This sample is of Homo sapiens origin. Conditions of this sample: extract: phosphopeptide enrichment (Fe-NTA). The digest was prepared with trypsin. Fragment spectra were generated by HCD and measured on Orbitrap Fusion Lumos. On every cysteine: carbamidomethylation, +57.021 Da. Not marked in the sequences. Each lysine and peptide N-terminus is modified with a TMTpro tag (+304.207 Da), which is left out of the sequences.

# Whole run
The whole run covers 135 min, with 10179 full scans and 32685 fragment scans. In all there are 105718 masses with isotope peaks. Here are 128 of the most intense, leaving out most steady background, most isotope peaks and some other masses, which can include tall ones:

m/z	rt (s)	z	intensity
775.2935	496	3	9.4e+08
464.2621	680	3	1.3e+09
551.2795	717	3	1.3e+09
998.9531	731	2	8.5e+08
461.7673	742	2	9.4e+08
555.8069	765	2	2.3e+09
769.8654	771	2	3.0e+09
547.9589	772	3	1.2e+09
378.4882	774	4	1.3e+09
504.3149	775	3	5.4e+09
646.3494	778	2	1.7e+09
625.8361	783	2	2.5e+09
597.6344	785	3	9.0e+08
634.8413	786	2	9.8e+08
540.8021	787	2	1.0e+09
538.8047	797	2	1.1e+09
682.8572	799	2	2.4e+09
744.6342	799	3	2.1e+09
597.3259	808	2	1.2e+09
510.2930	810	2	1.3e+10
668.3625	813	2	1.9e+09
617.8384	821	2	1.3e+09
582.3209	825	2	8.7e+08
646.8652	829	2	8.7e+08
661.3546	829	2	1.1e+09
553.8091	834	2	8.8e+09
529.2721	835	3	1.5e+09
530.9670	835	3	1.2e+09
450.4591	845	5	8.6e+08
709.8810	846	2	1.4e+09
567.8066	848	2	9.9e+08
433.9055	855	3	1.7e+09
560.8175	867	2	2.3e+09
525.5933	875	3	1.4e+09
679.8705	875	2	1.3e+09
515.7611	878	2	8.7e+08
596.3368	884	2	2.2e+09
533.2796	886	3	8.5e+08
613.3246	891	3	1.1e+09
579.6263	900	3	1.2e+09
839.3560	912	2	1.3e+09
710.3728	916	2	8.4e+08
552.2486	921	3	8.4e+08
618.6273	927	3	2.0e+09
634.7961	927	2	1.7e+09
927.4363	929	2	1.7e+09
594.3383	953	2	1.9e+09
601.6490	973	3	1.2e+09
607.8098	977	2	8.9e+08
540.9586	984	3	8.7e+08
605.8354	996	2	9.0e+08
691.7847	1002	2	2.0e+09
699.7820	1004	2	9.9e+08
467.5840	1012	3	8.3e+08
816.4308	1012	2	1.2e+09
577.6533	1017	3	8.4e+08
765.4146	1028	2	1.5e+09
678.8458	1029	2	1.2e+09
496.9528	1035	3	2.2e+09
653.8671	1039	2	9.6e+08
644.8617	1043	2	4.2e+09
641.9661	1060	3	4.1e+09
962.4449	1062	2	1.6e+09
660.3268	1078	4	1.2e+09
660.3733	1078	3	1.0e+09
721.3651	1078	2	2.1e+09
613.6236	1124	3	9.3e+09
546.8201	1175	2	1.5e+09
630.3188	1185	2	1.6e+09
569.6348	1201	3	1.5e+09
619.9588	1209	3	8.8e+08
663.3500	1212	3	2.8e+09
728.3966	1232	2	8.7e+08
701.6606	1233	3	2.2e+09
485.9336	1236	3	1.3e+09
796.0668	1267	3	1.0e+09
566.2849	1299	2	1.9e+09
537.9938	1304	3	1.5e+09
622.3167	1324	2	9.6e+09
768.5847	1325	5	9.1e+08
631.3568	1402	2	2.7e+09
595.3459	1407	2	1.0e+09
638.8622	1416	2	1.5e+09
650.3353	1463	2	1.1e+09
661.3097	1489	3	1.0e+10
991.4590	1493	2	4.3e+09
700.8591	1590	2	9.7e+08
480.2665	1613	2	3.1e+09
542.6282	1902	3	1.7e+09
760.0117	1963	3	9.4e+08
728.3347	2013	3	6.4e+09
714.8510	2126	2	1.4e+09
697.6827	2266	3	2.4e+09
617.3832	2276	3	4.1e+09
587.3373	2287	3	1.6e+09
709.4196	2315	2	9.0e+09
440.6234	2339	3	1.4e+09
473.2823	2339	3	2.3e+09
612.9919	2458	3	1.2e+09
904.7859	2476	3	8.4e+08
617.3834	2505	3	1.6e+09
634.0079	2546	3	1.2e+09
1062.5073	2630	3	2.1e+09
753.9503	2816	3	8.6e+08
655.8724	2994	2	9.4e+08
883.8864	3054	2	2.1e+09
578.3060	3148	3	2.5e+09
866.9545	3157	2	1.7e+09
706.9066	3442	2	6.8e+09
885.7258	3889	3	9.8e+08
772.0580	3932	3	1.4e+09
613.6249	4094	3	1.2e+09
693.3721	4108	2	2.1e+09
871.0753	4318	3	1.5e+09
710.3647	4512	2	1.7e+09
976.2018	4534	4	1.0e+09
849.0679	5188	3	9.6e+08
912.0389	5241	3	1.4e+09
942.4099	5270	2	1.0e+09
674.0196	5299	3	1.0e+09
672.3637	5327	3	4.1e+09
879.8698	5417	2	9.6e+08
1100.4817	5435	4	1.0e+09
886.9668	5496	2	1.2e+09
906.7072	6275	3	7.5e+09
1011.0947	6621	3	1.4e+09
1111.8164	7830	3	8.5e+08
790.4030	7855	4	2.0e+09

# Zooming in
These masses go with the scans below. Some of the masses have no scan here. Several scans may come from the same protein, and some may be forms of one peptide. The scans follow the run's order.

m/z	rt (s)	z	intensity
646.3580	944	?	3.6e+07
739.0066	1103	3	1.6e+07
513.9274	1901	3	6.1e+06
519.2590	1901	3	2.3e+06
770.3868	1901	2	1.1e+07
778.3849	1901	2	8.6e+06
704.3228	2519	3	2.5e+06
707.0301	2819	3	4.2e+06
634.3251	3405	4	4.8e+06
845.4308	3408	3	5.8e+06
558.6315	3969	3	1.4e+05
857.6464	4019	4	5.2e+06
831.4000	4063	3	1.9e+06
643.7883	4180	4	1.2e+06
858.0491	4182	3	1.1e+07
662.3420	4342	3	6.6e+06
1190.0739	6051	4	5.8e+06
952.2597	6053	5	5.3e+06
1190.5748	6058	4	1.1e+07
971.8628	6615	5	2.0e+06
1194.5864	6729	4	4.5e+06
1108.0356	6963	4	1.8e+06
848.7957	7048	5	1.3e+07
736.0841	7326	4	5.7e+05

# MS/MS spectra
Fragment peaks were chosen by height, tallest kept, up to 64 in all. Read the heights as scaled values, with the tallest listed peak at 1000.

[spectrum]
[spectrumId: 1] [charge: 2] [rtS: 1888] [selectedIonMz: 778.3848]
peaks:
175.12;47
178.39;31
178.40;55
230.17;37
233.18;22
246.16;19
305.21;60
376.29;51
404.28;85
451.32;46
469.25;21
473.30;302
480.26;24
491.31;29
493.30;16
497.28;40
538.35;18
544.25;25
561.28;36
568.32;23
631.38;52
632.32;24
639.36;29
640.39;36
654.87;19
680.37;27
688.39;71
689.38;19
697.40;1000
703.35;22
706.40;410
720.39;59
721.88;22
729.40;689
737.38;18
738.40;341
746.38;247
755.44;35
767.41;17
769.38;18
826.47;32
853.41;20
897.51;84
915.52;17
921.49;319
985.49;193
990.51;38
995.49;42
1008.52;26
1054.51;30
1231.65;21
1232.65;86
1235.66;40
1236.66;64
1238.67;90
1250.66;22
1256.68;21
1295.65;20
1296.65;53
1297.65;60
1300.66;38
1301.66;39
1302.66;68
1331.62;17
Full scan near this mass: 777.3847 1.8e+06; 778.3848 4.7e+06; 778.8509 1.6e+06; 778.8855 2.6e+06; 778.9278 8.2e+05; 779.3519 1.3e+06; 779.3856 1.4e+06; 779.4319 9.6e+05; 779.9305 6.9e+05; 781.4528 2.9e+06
Explained peaks:
729.40: precursor-H3PO4++
921.49: y10-CH4SO
473.30: b2-H3PO4
746.38: precursor-CH4SO++
985.49: y10
404.28: b1
897.51: b7-H3PO4
305.21: whole tag
376.29: a1
175.12: y1
995.49: b7
497.28: y5-CH4SO
561.28: y5
755.44: b5-H3PO4
826.47: b6-H3PO4
1054.51: y11-H3PO4
639.36: y7-CH4SO
544.25: y5-NH3
632.32: y6
568.32: y6-CH4SO
703.35: y7
853.41: b5
246.16: y2
769.38: precursor-H2O++
767.41: y8-CH4SO
Match: VS[Phospho]PGQAAPAM[Oxidation]AR
P(correct): 99%
From: Tonsoku-like protein (TONSL, Q96HA7)

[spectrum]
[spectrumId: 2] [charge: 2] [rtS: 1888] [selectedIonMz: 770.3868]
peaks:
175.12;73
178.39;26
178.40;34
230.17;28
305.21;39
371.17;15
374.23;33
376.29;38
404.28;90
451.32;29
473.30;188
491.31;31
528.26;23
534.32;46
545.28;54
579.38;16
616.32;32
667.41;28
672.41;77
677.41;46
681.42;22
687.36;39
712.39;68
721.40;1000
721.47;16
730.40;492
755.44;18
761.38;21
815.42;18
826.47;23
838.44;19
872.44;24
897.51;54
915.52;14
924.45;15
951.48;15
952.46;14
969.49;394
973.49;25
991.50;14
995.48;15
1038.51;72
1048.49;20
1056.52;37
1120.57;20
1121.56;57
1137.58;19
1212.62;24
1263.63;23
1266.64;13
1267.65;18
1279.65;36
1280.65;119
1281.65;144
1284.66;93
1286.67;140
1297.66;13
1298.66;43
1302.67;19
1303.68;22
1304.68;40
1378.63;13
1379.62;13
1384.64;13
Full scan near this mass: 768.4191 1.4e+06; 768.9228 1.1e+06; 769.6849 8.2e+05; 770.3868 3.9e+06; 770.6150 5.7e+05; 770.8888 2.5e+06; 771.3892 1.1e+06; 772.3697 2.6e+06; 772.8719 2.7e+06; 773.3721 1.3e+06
Against scan 1, the neutral mass is about 16.00 Da lighter. The peaks in common include that scan's b1, b7 and y1. Shifted by that mass: scan 1's y5 to 545.28, y6 to 616.32, y7 to 687.36, y10 to 969.49.
Explained peaks:
721.40: precursor-H3PO4++
969.49: y10
473.30: b2-H3PO4
404.28: b1
175.12: y1
1038.51: y11-H3PO4
897.51: b7-H3PO4
545.28: y5
305.21: whole tag
687.36: y7
376.29: a1
616.32: y6
872.44: y9
528.26: y5-NH3
826.47: b6-H3PO4
761.38: precursor-H2O++
815.42: y8
755.44: b5-H3PO4
995.48: b7
924.45: b6
371.17: int(APAM)
952.46: y10-NH3
Match: VS[Phospho]PGQAAPAMAR
P(correct): 99%
From: Tonsoku-like protein (TONSL, Q96HA7)

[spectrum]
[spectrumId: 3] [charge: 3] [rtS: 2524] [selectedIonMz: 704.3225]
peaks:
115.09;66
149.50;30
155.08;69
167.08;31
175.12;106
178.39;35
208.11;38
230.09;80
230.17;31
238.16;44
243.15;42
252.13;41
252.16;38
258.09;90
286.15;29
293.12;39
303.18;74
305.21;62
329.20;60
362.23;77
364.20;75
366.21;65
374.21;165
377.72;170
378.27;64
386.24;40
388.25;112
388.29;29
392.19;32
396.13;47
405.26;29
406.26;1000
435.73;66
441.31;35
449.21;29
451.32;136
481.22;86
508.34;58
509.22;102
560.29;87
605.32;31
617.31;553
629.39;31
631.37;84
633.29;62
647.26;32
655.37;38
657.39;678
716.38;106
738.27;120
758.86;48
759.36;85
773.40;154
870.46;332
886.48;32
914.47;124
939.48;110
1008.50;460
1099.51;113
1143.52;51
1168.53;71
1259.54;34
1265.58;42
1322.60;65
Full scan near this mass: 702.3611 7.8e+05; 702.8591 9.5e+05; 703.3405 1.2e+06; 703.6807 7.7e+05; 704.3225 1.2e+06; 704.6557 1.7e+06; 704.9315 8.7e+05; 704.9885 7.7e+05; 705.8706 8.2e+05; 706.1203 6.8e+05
Explained peaks:
406.26: b1
657.39: b4
617.31: y5
870.46: y8
374.21: y3
773.40: y7
914.47: b6
1099.51: y10-H3PO4
939.48: y9-H3PO4
175.12: y1
716.38: y6
509.22: int(PPGPC)
258.09: int(PC)
560.29: y4
230.09: int(PC-CO)
303.18: y2
155.08: int(PG)
435.73: y8++
378.27: a1
305.21: whole tag
1143.52: b8-H3PO4
252.13: int(PPG)
1259.54: y11-H3PO4
886.48: a6
629.39: a4
286.15: y2-NH3
Match: TPPGPCCS[Phospho]PGVGWAQR
P(correct): 99%
From: Cytoplasmic tRNA 2-thiolation protein 2 (CTU2, Q2VPK5)

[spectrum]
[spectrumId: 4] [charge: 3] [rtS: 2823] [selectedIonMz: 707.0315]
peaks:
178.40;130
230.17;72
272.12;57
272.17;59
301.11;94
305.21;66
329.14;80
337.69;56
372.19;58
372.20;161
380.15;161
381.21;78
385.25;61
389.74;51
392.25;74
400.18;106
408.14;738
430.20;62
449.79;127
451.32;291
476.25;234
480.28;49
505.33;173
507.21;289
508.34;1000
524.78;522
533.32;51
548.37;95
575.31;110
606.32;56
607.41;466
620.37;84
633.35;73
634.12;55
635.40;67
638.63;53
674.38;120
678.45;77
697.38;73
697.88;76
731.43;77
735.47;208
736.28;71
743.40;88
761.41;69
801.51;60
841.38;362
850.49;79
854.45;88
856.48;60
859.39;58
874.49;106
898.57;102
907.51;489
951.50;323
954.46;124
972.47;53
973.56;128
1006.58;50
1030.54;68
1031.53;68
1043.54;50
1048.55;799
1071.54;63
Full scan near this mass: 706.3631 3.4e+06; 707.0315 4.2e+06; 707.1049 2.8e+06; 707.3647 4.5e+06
Explained peaks:
1048.55: y10
524.78: y10++
841.38: b5-H2O
951.50: y9
476.25: y9++
973.56: b7-H3PO4
954.46: b6-H2O
575.31: b3-H3PO4
874.49: b6-H3PO4
854.45: y8
329.14: int(PGSS)
392.25: b1
761.41: b5-H3PO4
1031.53: y10-NH3
1030.54: y10-H2O
305.21: whole tag
1071.54: b7
385.25: y3
272.17: y2
859.39: b5
972.47: b6
1043.54: a7
Match: SNS[Phospho]VSLVPPGSSHTLPR
P(correct): 85%
Other contenders: S[Phospho]NSVSLVPPGSSHTLPR (10%)
The site of the modification is ambiguous.
From: Rapamycin-insensitive companion of mTOR (RICTOR, Q6R327)

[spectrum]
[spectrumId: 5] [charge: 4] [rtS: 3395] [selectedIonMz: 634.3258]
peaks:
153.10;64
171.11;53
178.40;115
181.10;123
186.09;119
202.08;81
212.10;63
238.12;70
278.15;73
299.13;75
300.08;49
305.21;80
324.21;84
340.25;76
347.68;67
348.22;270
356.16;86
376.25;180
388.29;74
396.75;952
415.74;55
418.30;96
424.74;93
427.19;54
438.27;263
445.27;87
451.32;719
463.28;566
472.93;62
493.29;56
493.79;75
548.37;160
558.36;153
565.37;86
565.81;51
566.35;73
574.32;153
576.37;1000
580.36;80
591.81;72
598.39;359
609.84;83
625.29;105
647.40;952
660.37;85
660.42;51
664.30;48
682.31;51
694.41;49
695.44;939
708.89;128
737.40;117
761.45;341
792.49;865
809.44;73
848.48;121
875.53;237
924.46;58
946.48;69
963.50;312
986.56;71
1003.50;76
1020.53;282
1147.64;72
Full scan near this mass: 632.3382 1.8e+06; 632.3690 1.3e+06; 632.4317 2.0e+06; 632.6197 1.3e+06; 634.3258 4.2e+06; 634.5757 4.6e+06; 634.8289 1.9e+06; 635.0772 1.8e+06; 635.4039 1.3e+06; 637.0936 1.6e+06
Explained peaks:
576.37: b3
396.75: y4++
647.40: b4
695.44: y3
792.49: y4
451.32: y1
463.28: b2
598.39: y2
761.45: b5
963.50: b7
1020.53: b8
348.22: y3++
438.27: y5-H3PO4++
875.53: y5-H3PO4
376.25: b1
548.37: a3
574.32: y8-H3PO4++
558.36: b3-H2O
708.89: y11-H3PO4++
848.48: b6
186.09: int(AN)
737.40: y12-H3PO4++
445.27: b2-H2O
660.37: y10-H3PO4++
609.84: y9-H3PO4++
202.08: int(NS)
305.21: whole tag
1003.50: b8-NH3
1147.64: y8-H3PO4
946.48: b7-NH3
Match: ASIANSDGPTAGSQT[Phospho]PPFK
P(correct): 95%
From: Phosphatase and actin regulator 2 (PHACTR2, O75167)

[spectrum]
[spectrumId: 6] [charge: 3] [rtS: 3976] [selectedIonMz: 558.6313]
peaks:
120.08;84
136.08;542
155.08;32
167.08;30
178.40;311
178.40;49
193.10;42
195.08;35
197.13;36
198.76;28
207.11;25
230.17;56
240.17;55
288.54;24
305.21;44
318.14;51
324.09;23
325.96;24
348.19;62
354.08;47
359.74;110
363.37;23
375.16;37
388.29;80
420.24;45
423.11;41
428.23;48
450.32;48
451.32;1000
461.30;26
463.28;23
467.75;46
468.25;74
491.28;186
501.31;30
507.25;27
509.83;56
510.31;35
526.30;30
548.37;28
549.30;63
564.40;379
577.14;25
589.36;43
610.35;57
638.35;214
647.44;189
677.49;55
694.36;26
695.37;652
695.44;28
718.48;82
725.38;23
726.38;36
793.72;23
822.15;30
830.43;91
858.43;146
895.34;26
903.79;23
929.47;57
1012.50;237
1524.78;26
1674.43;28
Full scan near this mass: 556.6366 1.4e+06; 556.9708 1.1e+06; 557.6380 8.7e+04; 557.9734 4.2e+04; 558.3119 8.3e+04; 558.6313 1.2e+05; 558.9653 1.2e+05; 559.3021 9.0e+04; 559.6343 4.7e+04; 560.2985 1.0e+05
Explained peaks:
451.32: y1
695.37: b4
136.08: imm Y
564.40: y2
1012.50: b7-H3PO4
638.35: b3
647.44: y3-H3PO4
491.28: b2
858.43: b5
359.74: y4-H3PO4++
830.43: a5
120.08: imm F
718.48: y4-H3PO4
610.35: a3
929.47: b6
420.24: b1
305.21: whole tag
463.28: a2
Match: DAFGYAT[Phospho]LK
P(correct): 99%
From: Rapamycin-insensitive companion of mTOR (RICTOR, Q6R327)

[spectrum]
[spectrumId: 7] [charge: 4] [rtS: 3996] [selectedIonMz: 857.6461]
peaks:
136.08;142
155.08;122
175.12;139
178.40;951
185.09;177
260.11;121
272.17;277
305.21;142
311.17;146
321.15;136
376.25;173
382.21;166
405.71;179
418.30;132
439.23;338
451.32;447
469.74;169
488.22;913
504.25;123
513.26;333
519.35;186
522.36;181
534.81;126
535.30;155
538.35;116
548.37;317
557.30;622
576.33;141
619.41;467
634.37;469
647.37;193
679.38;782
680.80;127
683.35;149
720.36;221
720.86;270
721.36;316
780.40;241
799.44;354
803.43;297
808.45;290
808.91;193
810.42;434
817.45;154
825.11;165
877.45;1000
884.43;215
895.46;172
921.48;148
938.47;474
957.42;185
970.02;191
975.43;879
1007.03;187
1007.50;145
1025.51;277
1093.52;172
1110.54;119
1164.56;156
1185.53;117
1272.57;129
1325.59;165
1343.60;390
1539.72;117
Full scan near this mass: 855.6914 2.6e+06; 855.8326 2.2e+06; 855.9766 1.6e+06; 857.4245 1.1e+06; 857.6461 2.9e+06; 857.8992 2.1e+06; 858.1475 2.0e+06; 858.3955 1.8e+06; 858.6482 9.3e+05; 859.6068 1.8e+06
Explained peaks:
877.45: y9-H3PO4
488.22: y9++
975.43: y9
679.38: b3
557.30: y5
938.47: b5
810.42: b4
1343.60: b9
439.23: y9-H3PO4++
272.17: y2
1025.51: b6
780.40: y8-H3PO4
519.35: b2
957.42: y9-H2O
185.09: int(PS)
1093.52: y11-H3PO4
382.21: int(APVN)
1325.59: b9-H2O
1164.56: y12-H3PO4
683.35: y7-H3PO4
311.17: int(PVN)
1007.50: b6-H2O
305.21: whole tag
175.12: y1
418.30: b1
1272.57: b8
155.08: int(GP)
260.11: int(MQ)
1185.53: b7
1539.72: b11
Match: LTCMQSCSAPVNAGPSSLASEPPGS[Phospho]PSTPR
P(correct): 99%
From: Tonsoku-like protein (TONSL, Q96HA7)

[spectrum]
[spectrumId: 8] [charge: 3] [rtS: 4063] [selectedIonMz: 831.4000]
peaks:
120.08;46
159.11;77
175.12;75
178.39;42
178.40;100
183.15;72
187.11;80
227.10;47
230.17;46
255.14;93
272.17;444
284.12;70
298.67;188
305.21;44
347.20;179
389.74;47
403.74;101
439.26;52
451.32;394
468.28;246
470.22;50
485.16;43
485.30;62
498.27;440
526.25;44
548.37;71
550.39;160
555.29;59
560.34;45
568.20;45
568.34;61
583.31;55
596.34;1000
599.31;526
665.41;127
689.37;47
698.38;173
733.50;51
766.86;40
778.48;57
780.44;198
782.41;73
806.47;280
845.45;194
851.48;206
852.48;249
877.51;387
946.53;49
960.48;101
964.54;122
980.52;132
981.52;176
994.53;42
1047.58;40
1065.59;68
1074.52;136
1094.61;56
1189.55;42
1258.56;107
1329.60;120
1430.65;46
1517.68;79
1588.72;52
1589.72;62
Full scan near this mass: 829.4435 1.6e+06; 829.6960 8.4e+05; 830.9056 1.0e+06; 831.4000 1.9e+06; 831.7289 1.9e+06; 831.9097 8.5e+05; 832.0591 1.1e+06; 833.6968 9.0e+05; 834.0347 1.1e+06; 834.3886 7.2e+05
Explained peaks:
596.34: b2
599.31: y5
272.17: y2
498.27: y4
877.51: b5
806.47: b4
468.28: b1
845.45: y7
698.38: y6
1074.52: y9
964.54: b6
1329.60: y12-H3PO4
1258.56: y11-H3PO4
960.48: y8
255.14: y2-NH3
1517.68: y14-H3PO4
175.12: y1
1065.59: b7
1589.72: y15-H3PO4 13C
568.34: a2
778.48: a4
1588.72: y15-H3PO4
946.53: b6-H2O
227.10: int(PE)
1430.65: y13-H3PO4
120.08: imm F
305.21: whole tag
1189.55: y10
1047.58: b7-H2O
Match: YQPLASTAS[Phospho]DNDFVTPEPR
P(correct): 90%
From: Condensin complex subunit 1 (NCAPD2, Q15021)

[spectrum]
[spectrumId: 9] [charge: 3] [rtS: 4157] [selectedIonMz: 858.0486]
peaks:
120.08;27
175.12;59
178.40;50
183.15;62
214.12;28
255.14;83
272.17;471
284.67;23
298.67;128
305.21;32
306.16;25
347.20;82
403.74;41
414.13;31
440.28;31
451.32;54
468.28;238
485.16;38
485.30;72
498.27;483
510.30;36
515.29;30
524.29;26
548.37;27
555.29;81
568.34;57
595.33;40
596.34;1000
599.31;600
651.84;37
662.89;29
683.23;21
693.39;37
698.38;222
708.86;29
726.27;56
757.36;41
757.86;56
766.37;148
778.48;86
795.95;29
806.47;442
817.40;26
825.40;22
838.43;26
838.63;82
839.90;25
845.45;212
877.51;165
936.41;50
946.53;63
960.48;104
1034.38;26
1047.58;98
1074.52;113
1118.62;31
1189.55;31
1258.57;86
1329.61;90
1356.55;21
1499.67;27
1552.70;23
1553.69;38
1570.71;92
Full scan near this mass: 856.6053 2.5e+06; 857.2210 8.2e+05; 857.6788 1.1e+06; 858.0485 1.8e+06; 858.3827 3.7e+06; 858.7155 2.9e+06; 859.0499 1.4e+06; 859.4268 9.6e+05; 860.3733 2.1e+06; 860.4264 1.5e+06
Relative to scan 8, this peptide measures about 79.95 Da heavier. Recurring here: scan 8's y2, y4, y5, y6, y7, y8, y9 and y10.
Explained peaks:
596.34: b2
599.31: y5
498.27: y4
272.17: y2
806.47: b4
468.28: b1
698.38: y6
845.45: y7
877.51: b5
1074.52: y9
960.48: y8
1047.58: b7-H3PO4
1329.61: y12-H3PO4
778.48: a4
1258.57: y11-H3PO4
255.14: y2-NH3
946.53: b6-H3PO4
175.12: y1
568.34: a2
693.39: b3
305.21: whole tag
1118.62: b8-H3PO4
1189.55: y10
440.28: a1
120.08: imm F
1356.55: y11
Match: YQPLAS[Phospho]TAS[Phospho]DNDFVTPEPR
P(correct): 85%
Other contenders: YQPLAST[Phospho]AS[Phospho]DNDFVTPEPR (10%)
The site of the modification is ambiguous.
From: Condensin complex subunit 1 (NCAPD2, Q15021)

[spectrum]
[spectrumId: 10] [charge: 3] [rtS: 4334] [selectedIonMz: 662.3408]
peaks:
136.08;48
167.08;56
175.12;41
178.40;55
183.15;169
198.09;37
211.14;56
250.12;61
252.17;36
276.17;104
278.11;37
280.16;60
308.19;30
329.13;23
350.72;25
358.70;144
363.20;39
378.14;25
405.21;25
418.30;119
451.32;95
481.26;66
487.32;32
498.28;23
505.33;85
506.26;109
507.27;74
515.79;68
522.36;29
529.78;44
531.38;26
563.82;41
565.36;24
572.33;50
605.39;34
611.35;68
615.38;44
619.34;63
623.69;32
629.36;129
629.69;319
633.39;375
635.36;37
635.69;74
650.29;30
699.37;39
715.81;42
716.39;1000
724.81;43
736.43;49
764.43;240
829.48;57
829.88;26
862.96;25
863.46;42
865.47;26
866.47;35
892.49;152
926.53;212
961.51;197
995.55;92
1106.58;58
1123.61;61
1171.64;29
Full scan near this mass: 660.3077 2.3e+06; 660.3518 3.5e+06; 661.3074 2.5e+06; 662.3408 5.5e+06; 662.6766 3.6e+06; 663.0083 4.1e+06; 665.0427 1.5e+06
Explained peaks:
716.39: y6
633.39: b3
764.43: b4
926.53: y8
961.51: b6-H3PO4
183.15: int(PI-CO)
892.49: b5
358.70: y6++
418.30: b1
506.26: y4
276.17: y2
995.55: y9-H3PO4
505.33: b2
619.34: y5
1123.61: y10-H3PO4
829.48: y7
211.14: int(PI)
736.43: a4
615.38: b3-H2O
175.12: y1
699.37: y6-NH3
605.39: a3
487.32: b2-H2O
1171.64: b8-H3PO4
405.21: y3
378.14: int(S[Phospho]PI)
498.28: y9-H3PO4++
Match: LSQMQS[Phospho]PIPLTETR
P(correct): 99%
From: Cytoplasmic tRNA 2-thiolation protein 2 (CTU2, Q2VPK5)

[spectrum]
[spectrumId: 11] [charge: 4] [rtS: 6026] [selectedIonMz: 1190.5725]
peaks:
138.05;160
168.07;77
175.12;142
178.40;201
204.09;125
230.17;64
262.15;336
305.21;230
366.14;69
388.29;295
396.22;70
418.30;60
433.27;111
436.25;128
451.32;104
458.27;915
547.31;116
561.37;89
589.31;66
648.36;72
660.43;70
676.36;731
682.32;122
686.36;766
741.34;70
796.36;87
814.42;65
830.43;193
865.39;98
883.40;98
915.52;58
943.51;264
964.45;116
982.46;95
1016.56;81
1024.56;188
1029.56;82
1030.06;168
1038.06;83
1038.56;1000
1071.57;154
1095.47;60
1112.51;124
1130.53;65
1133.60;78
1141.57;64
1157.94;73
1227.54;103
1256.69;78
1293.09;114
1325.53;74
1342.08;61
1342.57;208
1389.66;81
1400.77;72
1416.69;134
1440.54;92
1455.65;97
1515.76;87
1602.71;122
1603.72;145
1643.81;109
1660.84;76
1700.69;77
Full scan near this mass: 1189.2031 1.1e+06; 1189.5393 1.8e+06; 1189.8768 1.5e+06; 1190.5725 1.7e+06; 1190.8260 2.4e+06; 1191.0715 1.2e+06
Explained peaks:
1038.56: b13++
458.27: y4
686.36: y6
676.36: b3
262.15: y2
943.51: b6
305.21: whole tag
1342.57: y12-H3PO4
830.43: b5
1030.06: b13-NH3++
1071.57: b7
1603.72: y14-H3PO4 13C
175.12: y1
1416.69: b10
436.25: int(PPLQ)
1112.51: y10-H3PO4
1602.71: y14-H3PO4
682.32: int(PPLQMD)
547.31: b2
1293.09: y23-H3PO4++
433.27: b1
1643.81: b12
1227.54: y11-H3PO4
1455.65: y13-H3PO4
1440.54: y12
561.37: int(QK)
1515.76: b11
1029.56: b13-H2O++
1700.69: y14
1325.53: y11
648.36: a3
396.22: int(PGLQ)
660.43: int(VQK)
589.31: y5
814.42: y7
1342.08: y23++
1095.47: y9
915.52: a6
Match: QNEPGLQTEDVQKPPLQMDN[Deamidated]SVFLDDDS[Phospho]NQPMPVSR picked at isotope +1
P(correct): 40%
Other contenders: QNEPGLQTEDVQKPPLQMDNSVFLDDDS[Phospho]NQPMPVSR picked at isotope +2 (25%); QNEPGLQTEDVQKPPLQ[Deamidated]MDNSVFLDDDS[Phospho]NQPMPVSR picked at isotope +1 (25%)
A deamidated peptide is hard to tell from a heavier isotope of the unmodified one.
From: UPF0688 protein C1orf174 (C1orf174, Q8IYL3)

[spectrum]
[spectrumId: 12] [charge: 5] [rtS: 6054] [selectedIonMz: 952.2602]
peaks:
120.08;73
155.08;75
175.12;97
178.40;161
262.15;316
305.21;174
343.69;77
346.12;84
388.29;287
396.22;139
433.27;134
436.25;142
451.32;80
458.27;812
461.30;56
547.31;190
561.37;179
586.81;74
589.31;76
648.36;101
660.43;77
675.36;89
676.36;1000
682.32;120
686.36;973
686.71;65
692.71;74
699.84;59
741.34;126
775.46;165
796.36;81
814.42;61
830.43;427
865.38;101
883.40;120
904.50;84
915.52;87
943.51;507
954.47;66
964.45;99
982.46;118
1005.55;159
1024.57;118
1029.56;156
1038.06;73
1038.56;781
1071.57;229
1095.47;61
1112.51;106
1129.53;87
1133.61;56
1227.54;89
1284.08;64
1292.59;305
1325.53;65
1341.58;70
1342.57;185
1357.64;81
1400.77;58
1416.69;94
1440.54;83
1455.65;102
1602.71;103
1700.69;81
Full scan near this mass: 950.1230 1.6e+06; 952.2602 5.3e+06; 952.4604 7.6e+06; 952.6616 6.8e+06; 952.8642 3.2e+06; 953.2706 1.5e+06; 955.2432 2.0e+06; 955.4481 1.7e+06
Explained peaks:
676.36: b3
686.36: y6
458.27: y4
1038.56: b13++
943.51: b6
830.43: b5
262.15: y2
1292.59: y23-H3PO4++
1071.57: b7
547.31: b2
1342.57: y12-H3PO4
561.37: int(QK)
305.21: whole tag
775.46: int(DVQK)
1029.56: b13-H2O++
436.25: int(PPLQ)
396.22: int(PGLQ)
433.27: b1
682.32: int(PPLQMD)
1112.51: y10-H3PO4
1602.71: y14-H3PO4
1455.65: y13-H3PO4
648.36: a3
175.12: y1
1416.69: b10
1227.54: y11-H3PO4
915.52: a6
346.12: int(TED)
1440.54: y12
1700.69: y14
343.69: y6++
660.43: int(VQK)
589.31: y5
155.08: int(PG)
120.08: imm F
1341.58: y23++
1325.53: y11
1095.47: y9
814.42: y7
Match: QNEPGLQTEDVQKPPLQMDNSVFLDDDS[Phospho]NQPMPVSR
P(correct): 99%
From: UPF0688 protein C1orf174 (C1orf174, Q8IYL3)

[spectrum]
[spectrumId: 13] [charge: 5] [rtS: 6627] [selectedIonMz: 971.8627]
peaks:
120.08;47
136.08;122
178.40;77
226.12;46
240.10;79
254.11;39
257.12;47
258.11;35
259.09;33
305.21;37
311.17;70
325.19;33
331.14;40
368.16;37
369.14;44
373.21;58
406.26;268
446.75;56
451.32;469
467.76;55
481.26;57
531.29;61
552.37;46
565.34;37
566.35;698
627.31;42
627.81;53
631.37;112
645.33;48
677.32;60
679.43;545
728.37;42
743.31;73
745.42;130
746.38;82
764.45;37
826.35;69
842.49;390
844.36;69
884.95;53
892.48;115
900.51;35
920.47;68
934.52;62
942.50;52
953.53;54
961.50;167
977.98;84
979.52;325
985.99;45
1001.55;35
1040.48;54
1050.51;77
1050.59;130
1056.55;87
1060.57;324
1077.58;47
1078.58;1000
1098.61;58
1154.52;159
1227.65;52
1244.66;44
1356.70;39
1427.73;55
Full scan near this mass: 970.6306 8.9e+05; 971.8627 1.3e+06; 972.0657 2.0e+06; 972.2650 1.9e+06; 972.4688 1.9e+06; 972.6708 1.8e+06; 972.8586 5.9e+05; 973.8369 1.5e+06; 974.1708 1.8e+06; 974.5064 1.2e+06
Explained peaks:
1078.58: b7
566.35: y2
679.43: y3
451.32: y1
842.49: y4
979.52: b6
1060.57: b7-H2O
406.26: b1
961.50: b6-H2O
745.42: b4
1050.59: a7
136.08: imm Y
892.48: b5
631.37: b3
977.98: y15++
240.10: int(EQ-H2O)
311.17: int(PVN)
1098.61: y6
1427.73: y9
953.53: y5-NH3
1227.65: y7
120.08: imm F
257.12: int(QQ)
226.12: int(PQ)
1244.66: b9-H3PO4
1356.70: y8
305.21: whole tag
258.11: int(EQ)
325.19: int(PLN)
259.09: int(EE)
Match: TPQNFSVPS[Phospho]PGPLNTPVNPSSVMS[Phospho]PAGSSQAEEQQYLDK picked at isotope +1
P(correct): 25%
Other contenders: TPQNFSVPS[Phospho]PGPLNT[Phospho]PVNPSSVMSPAGSSQAEEQQYLDK picked at isotope +1 (20%); TPQNFSVPS[Phospho]PGPLNTPVNPSS[Phospho]VMSPAGSSQAEEQQYLDK picked at isotope +1 (10%); TPQNFSVPS[Phospho]PGPLNTPVNPS[Phospho]SVMSPAGSSQAEEQQYLDK picked at isotope +1 (10%); anything else (35%)
The site of the modification is ambiguous.
From: Mediator of RNA polymerase II transcription subunit 15 (MED15, Q96RN5), if the peptide is right

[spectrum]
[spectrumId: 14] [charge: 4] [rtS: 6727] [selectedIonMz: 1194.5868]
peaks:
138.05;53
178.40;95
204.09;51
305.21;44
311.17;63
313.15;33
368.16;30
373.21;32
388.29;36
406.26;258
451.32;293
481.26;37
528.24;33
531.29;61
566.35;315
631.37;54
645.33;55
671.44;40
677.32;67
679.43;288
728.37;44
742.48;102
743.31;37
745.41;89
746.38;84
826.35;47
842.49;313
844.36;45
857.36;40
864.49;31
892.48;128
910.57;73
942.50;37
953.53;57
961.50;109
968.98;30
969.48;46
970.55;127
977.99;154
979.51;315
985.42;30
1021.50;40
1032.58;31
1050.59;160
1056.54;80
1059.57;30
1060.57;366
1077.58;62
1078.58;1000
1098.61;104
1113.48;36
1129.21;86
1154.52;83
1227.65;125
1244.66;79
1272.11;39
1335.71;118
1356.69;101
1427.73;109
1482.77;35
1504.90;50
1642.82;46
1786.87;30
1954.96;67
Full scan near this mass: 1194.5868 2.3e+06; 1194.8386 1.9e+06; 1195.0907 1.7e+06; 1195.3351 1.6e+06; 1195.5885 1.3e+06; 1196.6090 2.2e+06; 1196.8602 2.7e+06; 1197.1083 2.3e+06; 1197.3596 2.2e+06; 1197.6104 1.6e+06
Explained peaks:
1078.58: b7
1060.57: b7-H2O
566.35: y2
979.51: b6
842.49: y4
451.32: y1
679.43: y3
406.26: b1
1050.59: a7
977.99: y15++
892.48: b5
970.55: y5
1227.65: y7
961.50: b6-H2O
1427.73: y9
1098.61: y6
1356.69: y8
745.41: b4
1244.66: b9-H3PO4
1954.96: y15
311.17: int(PVN)
953.53: y5-NH3
631.37: b3
969.48: y15-NH3++
1642.82: y11
305.21: whole tag
1021.50: y16++
1272.11: y21++
528.24: int(PAGSSQ)
313.15: int(NTP)
968.98: y15-H2O++
1786.87: y13
Match: TPQNFSVPS[Phospho]PGPLNTPVNPSSVMSPAGSSQAEEQQYLDK picked at isotope +1
P(correct): 60%
Other contenders: TPQNFSVPSPGPLNT[Phospho]PVNPSSVMSPAGSSQAEEQQYLDK picked at isotope +1 (25%); anything else (15%)
The site of the modification is ambiguous.
From: Mediator of RNA polymerase II transcription subunit 15 (MED15, Q96RN5)

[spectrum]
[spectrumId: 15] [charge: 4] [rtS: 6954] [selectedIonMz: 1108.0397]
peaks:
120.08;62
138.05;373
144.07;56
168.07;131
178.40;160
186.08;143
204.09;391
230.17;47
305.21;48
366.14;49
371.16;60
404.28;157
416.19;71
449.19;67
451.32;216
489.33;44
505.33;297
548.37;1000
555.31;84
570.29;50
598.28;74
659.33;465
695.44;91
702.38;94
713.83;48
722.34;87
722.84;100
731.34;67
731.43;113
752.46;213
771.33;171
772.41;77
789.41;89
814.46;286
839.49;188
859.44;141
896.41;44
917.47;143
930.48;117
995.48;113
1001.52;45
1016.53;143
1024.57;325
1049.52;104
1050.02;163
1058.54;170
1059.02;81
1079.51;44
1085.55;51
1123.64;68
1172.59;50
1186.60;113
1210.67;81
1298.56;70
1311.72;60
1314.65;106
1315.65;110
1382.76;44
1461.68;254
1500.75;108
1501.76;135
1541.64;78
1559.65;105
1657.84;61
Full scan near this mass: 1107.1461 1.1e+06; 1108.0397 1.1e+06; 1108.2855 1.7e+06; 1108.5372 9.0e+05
Explained peaks:
659.33: y6
505.33: b2
814.46: b5-H3PO4
1058.54: y11
1050.02: y22++ 13C
404.28: b1
859.44: y8
1501.76: y15 13C
930.48: y9
731.43: b4
1186.60: y12
1315.65: y13 13C
1500.75: y15
1314.65: y13
1049.52: y22++
1541.64: b10
772.41: y7
1298.56: b8
449.19: y4
120.08: imm F
371.16: int(PGSE)
305.21: whole tag
1001.52: y10
Match: VTPET[Phospho]PCENEFAEGSALLPGSEAGVSVQQGAASLPLGGCR picked at isotope +2
P(correct): 90%
From: UPF0688 protein C1orf174 (C1orf174, Q8IYL3)

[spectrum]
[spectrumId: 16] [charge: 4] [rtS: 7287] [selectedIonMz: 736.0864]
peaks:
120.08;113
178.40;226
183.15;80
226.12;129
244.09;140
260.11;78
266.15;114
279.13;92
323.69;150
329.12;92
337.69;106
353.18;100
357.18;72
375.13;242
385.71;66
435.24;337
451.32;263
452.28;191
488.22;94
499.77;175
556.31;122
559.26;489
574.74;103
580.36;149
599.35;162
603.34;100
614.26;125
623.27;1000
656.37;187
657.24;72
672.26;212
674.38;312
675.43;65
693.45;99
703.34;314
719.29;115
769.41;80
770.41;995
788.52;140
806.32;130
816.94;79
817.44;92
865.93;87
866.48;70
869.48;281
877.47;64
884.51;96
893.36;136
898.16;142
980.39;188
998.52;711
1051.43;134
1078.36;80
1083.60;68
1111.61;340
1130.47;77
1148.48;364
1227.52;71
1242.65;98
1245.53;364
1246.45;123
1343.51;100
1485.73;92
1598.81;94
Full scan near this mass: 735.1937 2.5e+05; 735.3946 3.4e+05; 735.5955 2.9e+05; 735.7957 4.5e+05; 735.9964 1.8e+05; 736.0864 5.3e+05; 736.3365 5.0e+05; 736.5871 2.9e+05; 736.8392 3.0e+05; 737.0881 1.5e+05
Explained peaks:
623.27: y12-H3PO4++
770.41: b4
998.52: b6
559.26: y5-H3PO4
1148.48: y11-H3PO4
1245.53: y22++
1111.61: b7
869.48: b5
375.13: int(MQD)
672.26: y12++
452.28: b1
980.39: y9-H3PO4
656.37: b3
599.35: b2
244.09: int(QD)
893.36: y8-H3PO4
1051.43: y10-H3PO4
806.32: y7-H3PO4
1246.45: y11
719.29: y6-H3PO4
266.15: int(PPA)
120.08: imm F
574.74: y11-H3PO4++
1343.51: y12
353.18: int(PPAS)
1242.65: b8
488.22: int(LMQD)
1598.81: b11
329.12: y5++
1485.73: b10
1078.36: y9
260.11: int(MQ)
357.18: int(QDL)
657.24: y5
Match: FFGNVELMQDLPPASSSCPSMS[Phospho]R
P(correct): 70%
Other contenders: FFGNVELMQDLPPASSSCPS[Phospho]MSR (30%)
The site of the modification is ambiguous.
From: UPF0688 protein C1orf174 (C1orf174, Q8IYL3)

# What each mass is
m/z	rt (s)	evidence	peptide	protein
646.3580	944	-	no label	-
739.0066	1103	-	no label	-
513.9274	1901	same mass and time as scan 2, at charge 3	VS[Phospho]PGQAAPAMAR	TONSL
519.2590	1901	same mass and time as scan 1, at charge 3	VS[Phospho]PGQAAPAM[Oxidation]AR	TONSL
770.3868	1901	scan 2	VS[Phospho]PGQAAPAMAR	TONSL
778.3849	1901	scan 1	VS[Phospho]PGQAAPAM[Oxidation]AR	TONSL
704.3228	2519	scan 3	TPPGPCCS[Phospho]PGVGWAQR	CTU2
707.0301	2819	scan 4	SNS[Phospho]VSLVPPGSSHTLPR (site uncertain)	RICTOR
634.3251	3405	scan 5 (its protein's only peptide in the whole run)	ASIANSDGPTAGSQT[Phospho]PPFK	PHACTR2 (rests on one peptide)
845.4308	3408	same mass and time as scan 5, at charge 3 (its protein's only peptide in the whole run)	ASIANSDGPTAGSQT[Phospho]PPFK	PHACTR2 (rests on one peptide)
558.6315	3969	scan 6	DAFGYAT[Phospho]LK	RICTOR
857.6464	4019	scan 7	LTCMQSCSAPVNAGPSSLASEPPGS[Phospho]PSTPR	TONSL
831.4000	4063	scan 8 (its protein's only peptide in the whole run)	YQPLASTAS[Phospho]DNDFVTPEPR	NCAPD2 (rests on one peptide)
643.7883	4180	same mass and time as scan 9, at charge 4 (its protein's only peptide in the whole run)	YQPLAS[Phospho]TAS[Phospho]DNDFVTPEPR (site uncertain)	NCAPD2 (rests on one peptide)
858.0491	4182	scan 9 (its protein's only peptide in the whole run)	YQPLAS[Phospho]TAS[Phospho]DNDFVTPEPR (site uncertain)	NCAPD2 (rests on one peptide)
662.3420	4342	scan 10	LSQMQS[Phospho]PIPLTETR	CTU2
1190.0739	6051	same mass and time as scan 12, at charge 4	QNEPGLQTEDVQKPPLQMDNSVFLDDDS[Phospho]NQPMPVSR	C1orf174
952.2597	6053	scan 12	QNEPGLQTEDVQKPPLQMDNSVFLDDDS[Phospho]NQPMPVSR	C1orf174
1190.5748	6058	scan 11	QNEPGLQTEDVQKPPLQMDN[Deamidated]SVFLDDDS[Phospho]NQPMPVSR picked at isotope +1 (uncertain)	C1orf174
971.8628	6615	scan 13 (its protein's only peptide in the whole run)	TPQNFSVPS[Phospho]PGPLNTPVNPSSVMS[Phospho]PAGSSQAEEQQYLDK picked at isotope +1 (only a guess)	MED15, if the peptide is right (rests on one peptide)
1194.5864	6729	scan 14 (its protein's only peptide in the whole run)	TPQNFSVPS[Phospho]PGPLNTPVNPSSVMSPAGSSQAEEQQYLDK picked at isotope +1 (site uncertain)	MED15 (rests on one peptide)
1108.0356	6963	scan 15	VTPET[Phospho]PCENEFAEGSALLPGSEAGVSVQQGAASLPLGGCR picked at isotope +2	C1orf174
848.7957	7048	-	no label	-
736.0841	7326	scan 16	FFGNVELMQDLPPASSSCPSMS[Phospho]R (site uncertain)	C1orf174

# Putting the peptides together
- Scans 1, 2 and 7: 2 peptides of Tonsoku-like protein (TONSL, Q96HA7). These scans cover residues 718-729 and 881-910 of its 1378 residues.
- Scans 3 and 10: 2 peptides of Cytoplasmic tRNA 2-thiolation protein 2 (CTU2, Q2VPK5). These scans cover residues 414-443 of its 515 residues.
- Scans 4 and 6: 2 peptides of Rapamycin-insensitive companion of mTOR (RICTOR, Q6R327). These scans cover residues 1282-1298 and 1326-1334 of its 1708 residues.
- Scans 11, 12, 15 and 16: 3 peptides of UPF0688 protein C1orf174 (C1orf174, Q8IYL3). These scans cover residues 86-125 and 162-220 of its 243 residues.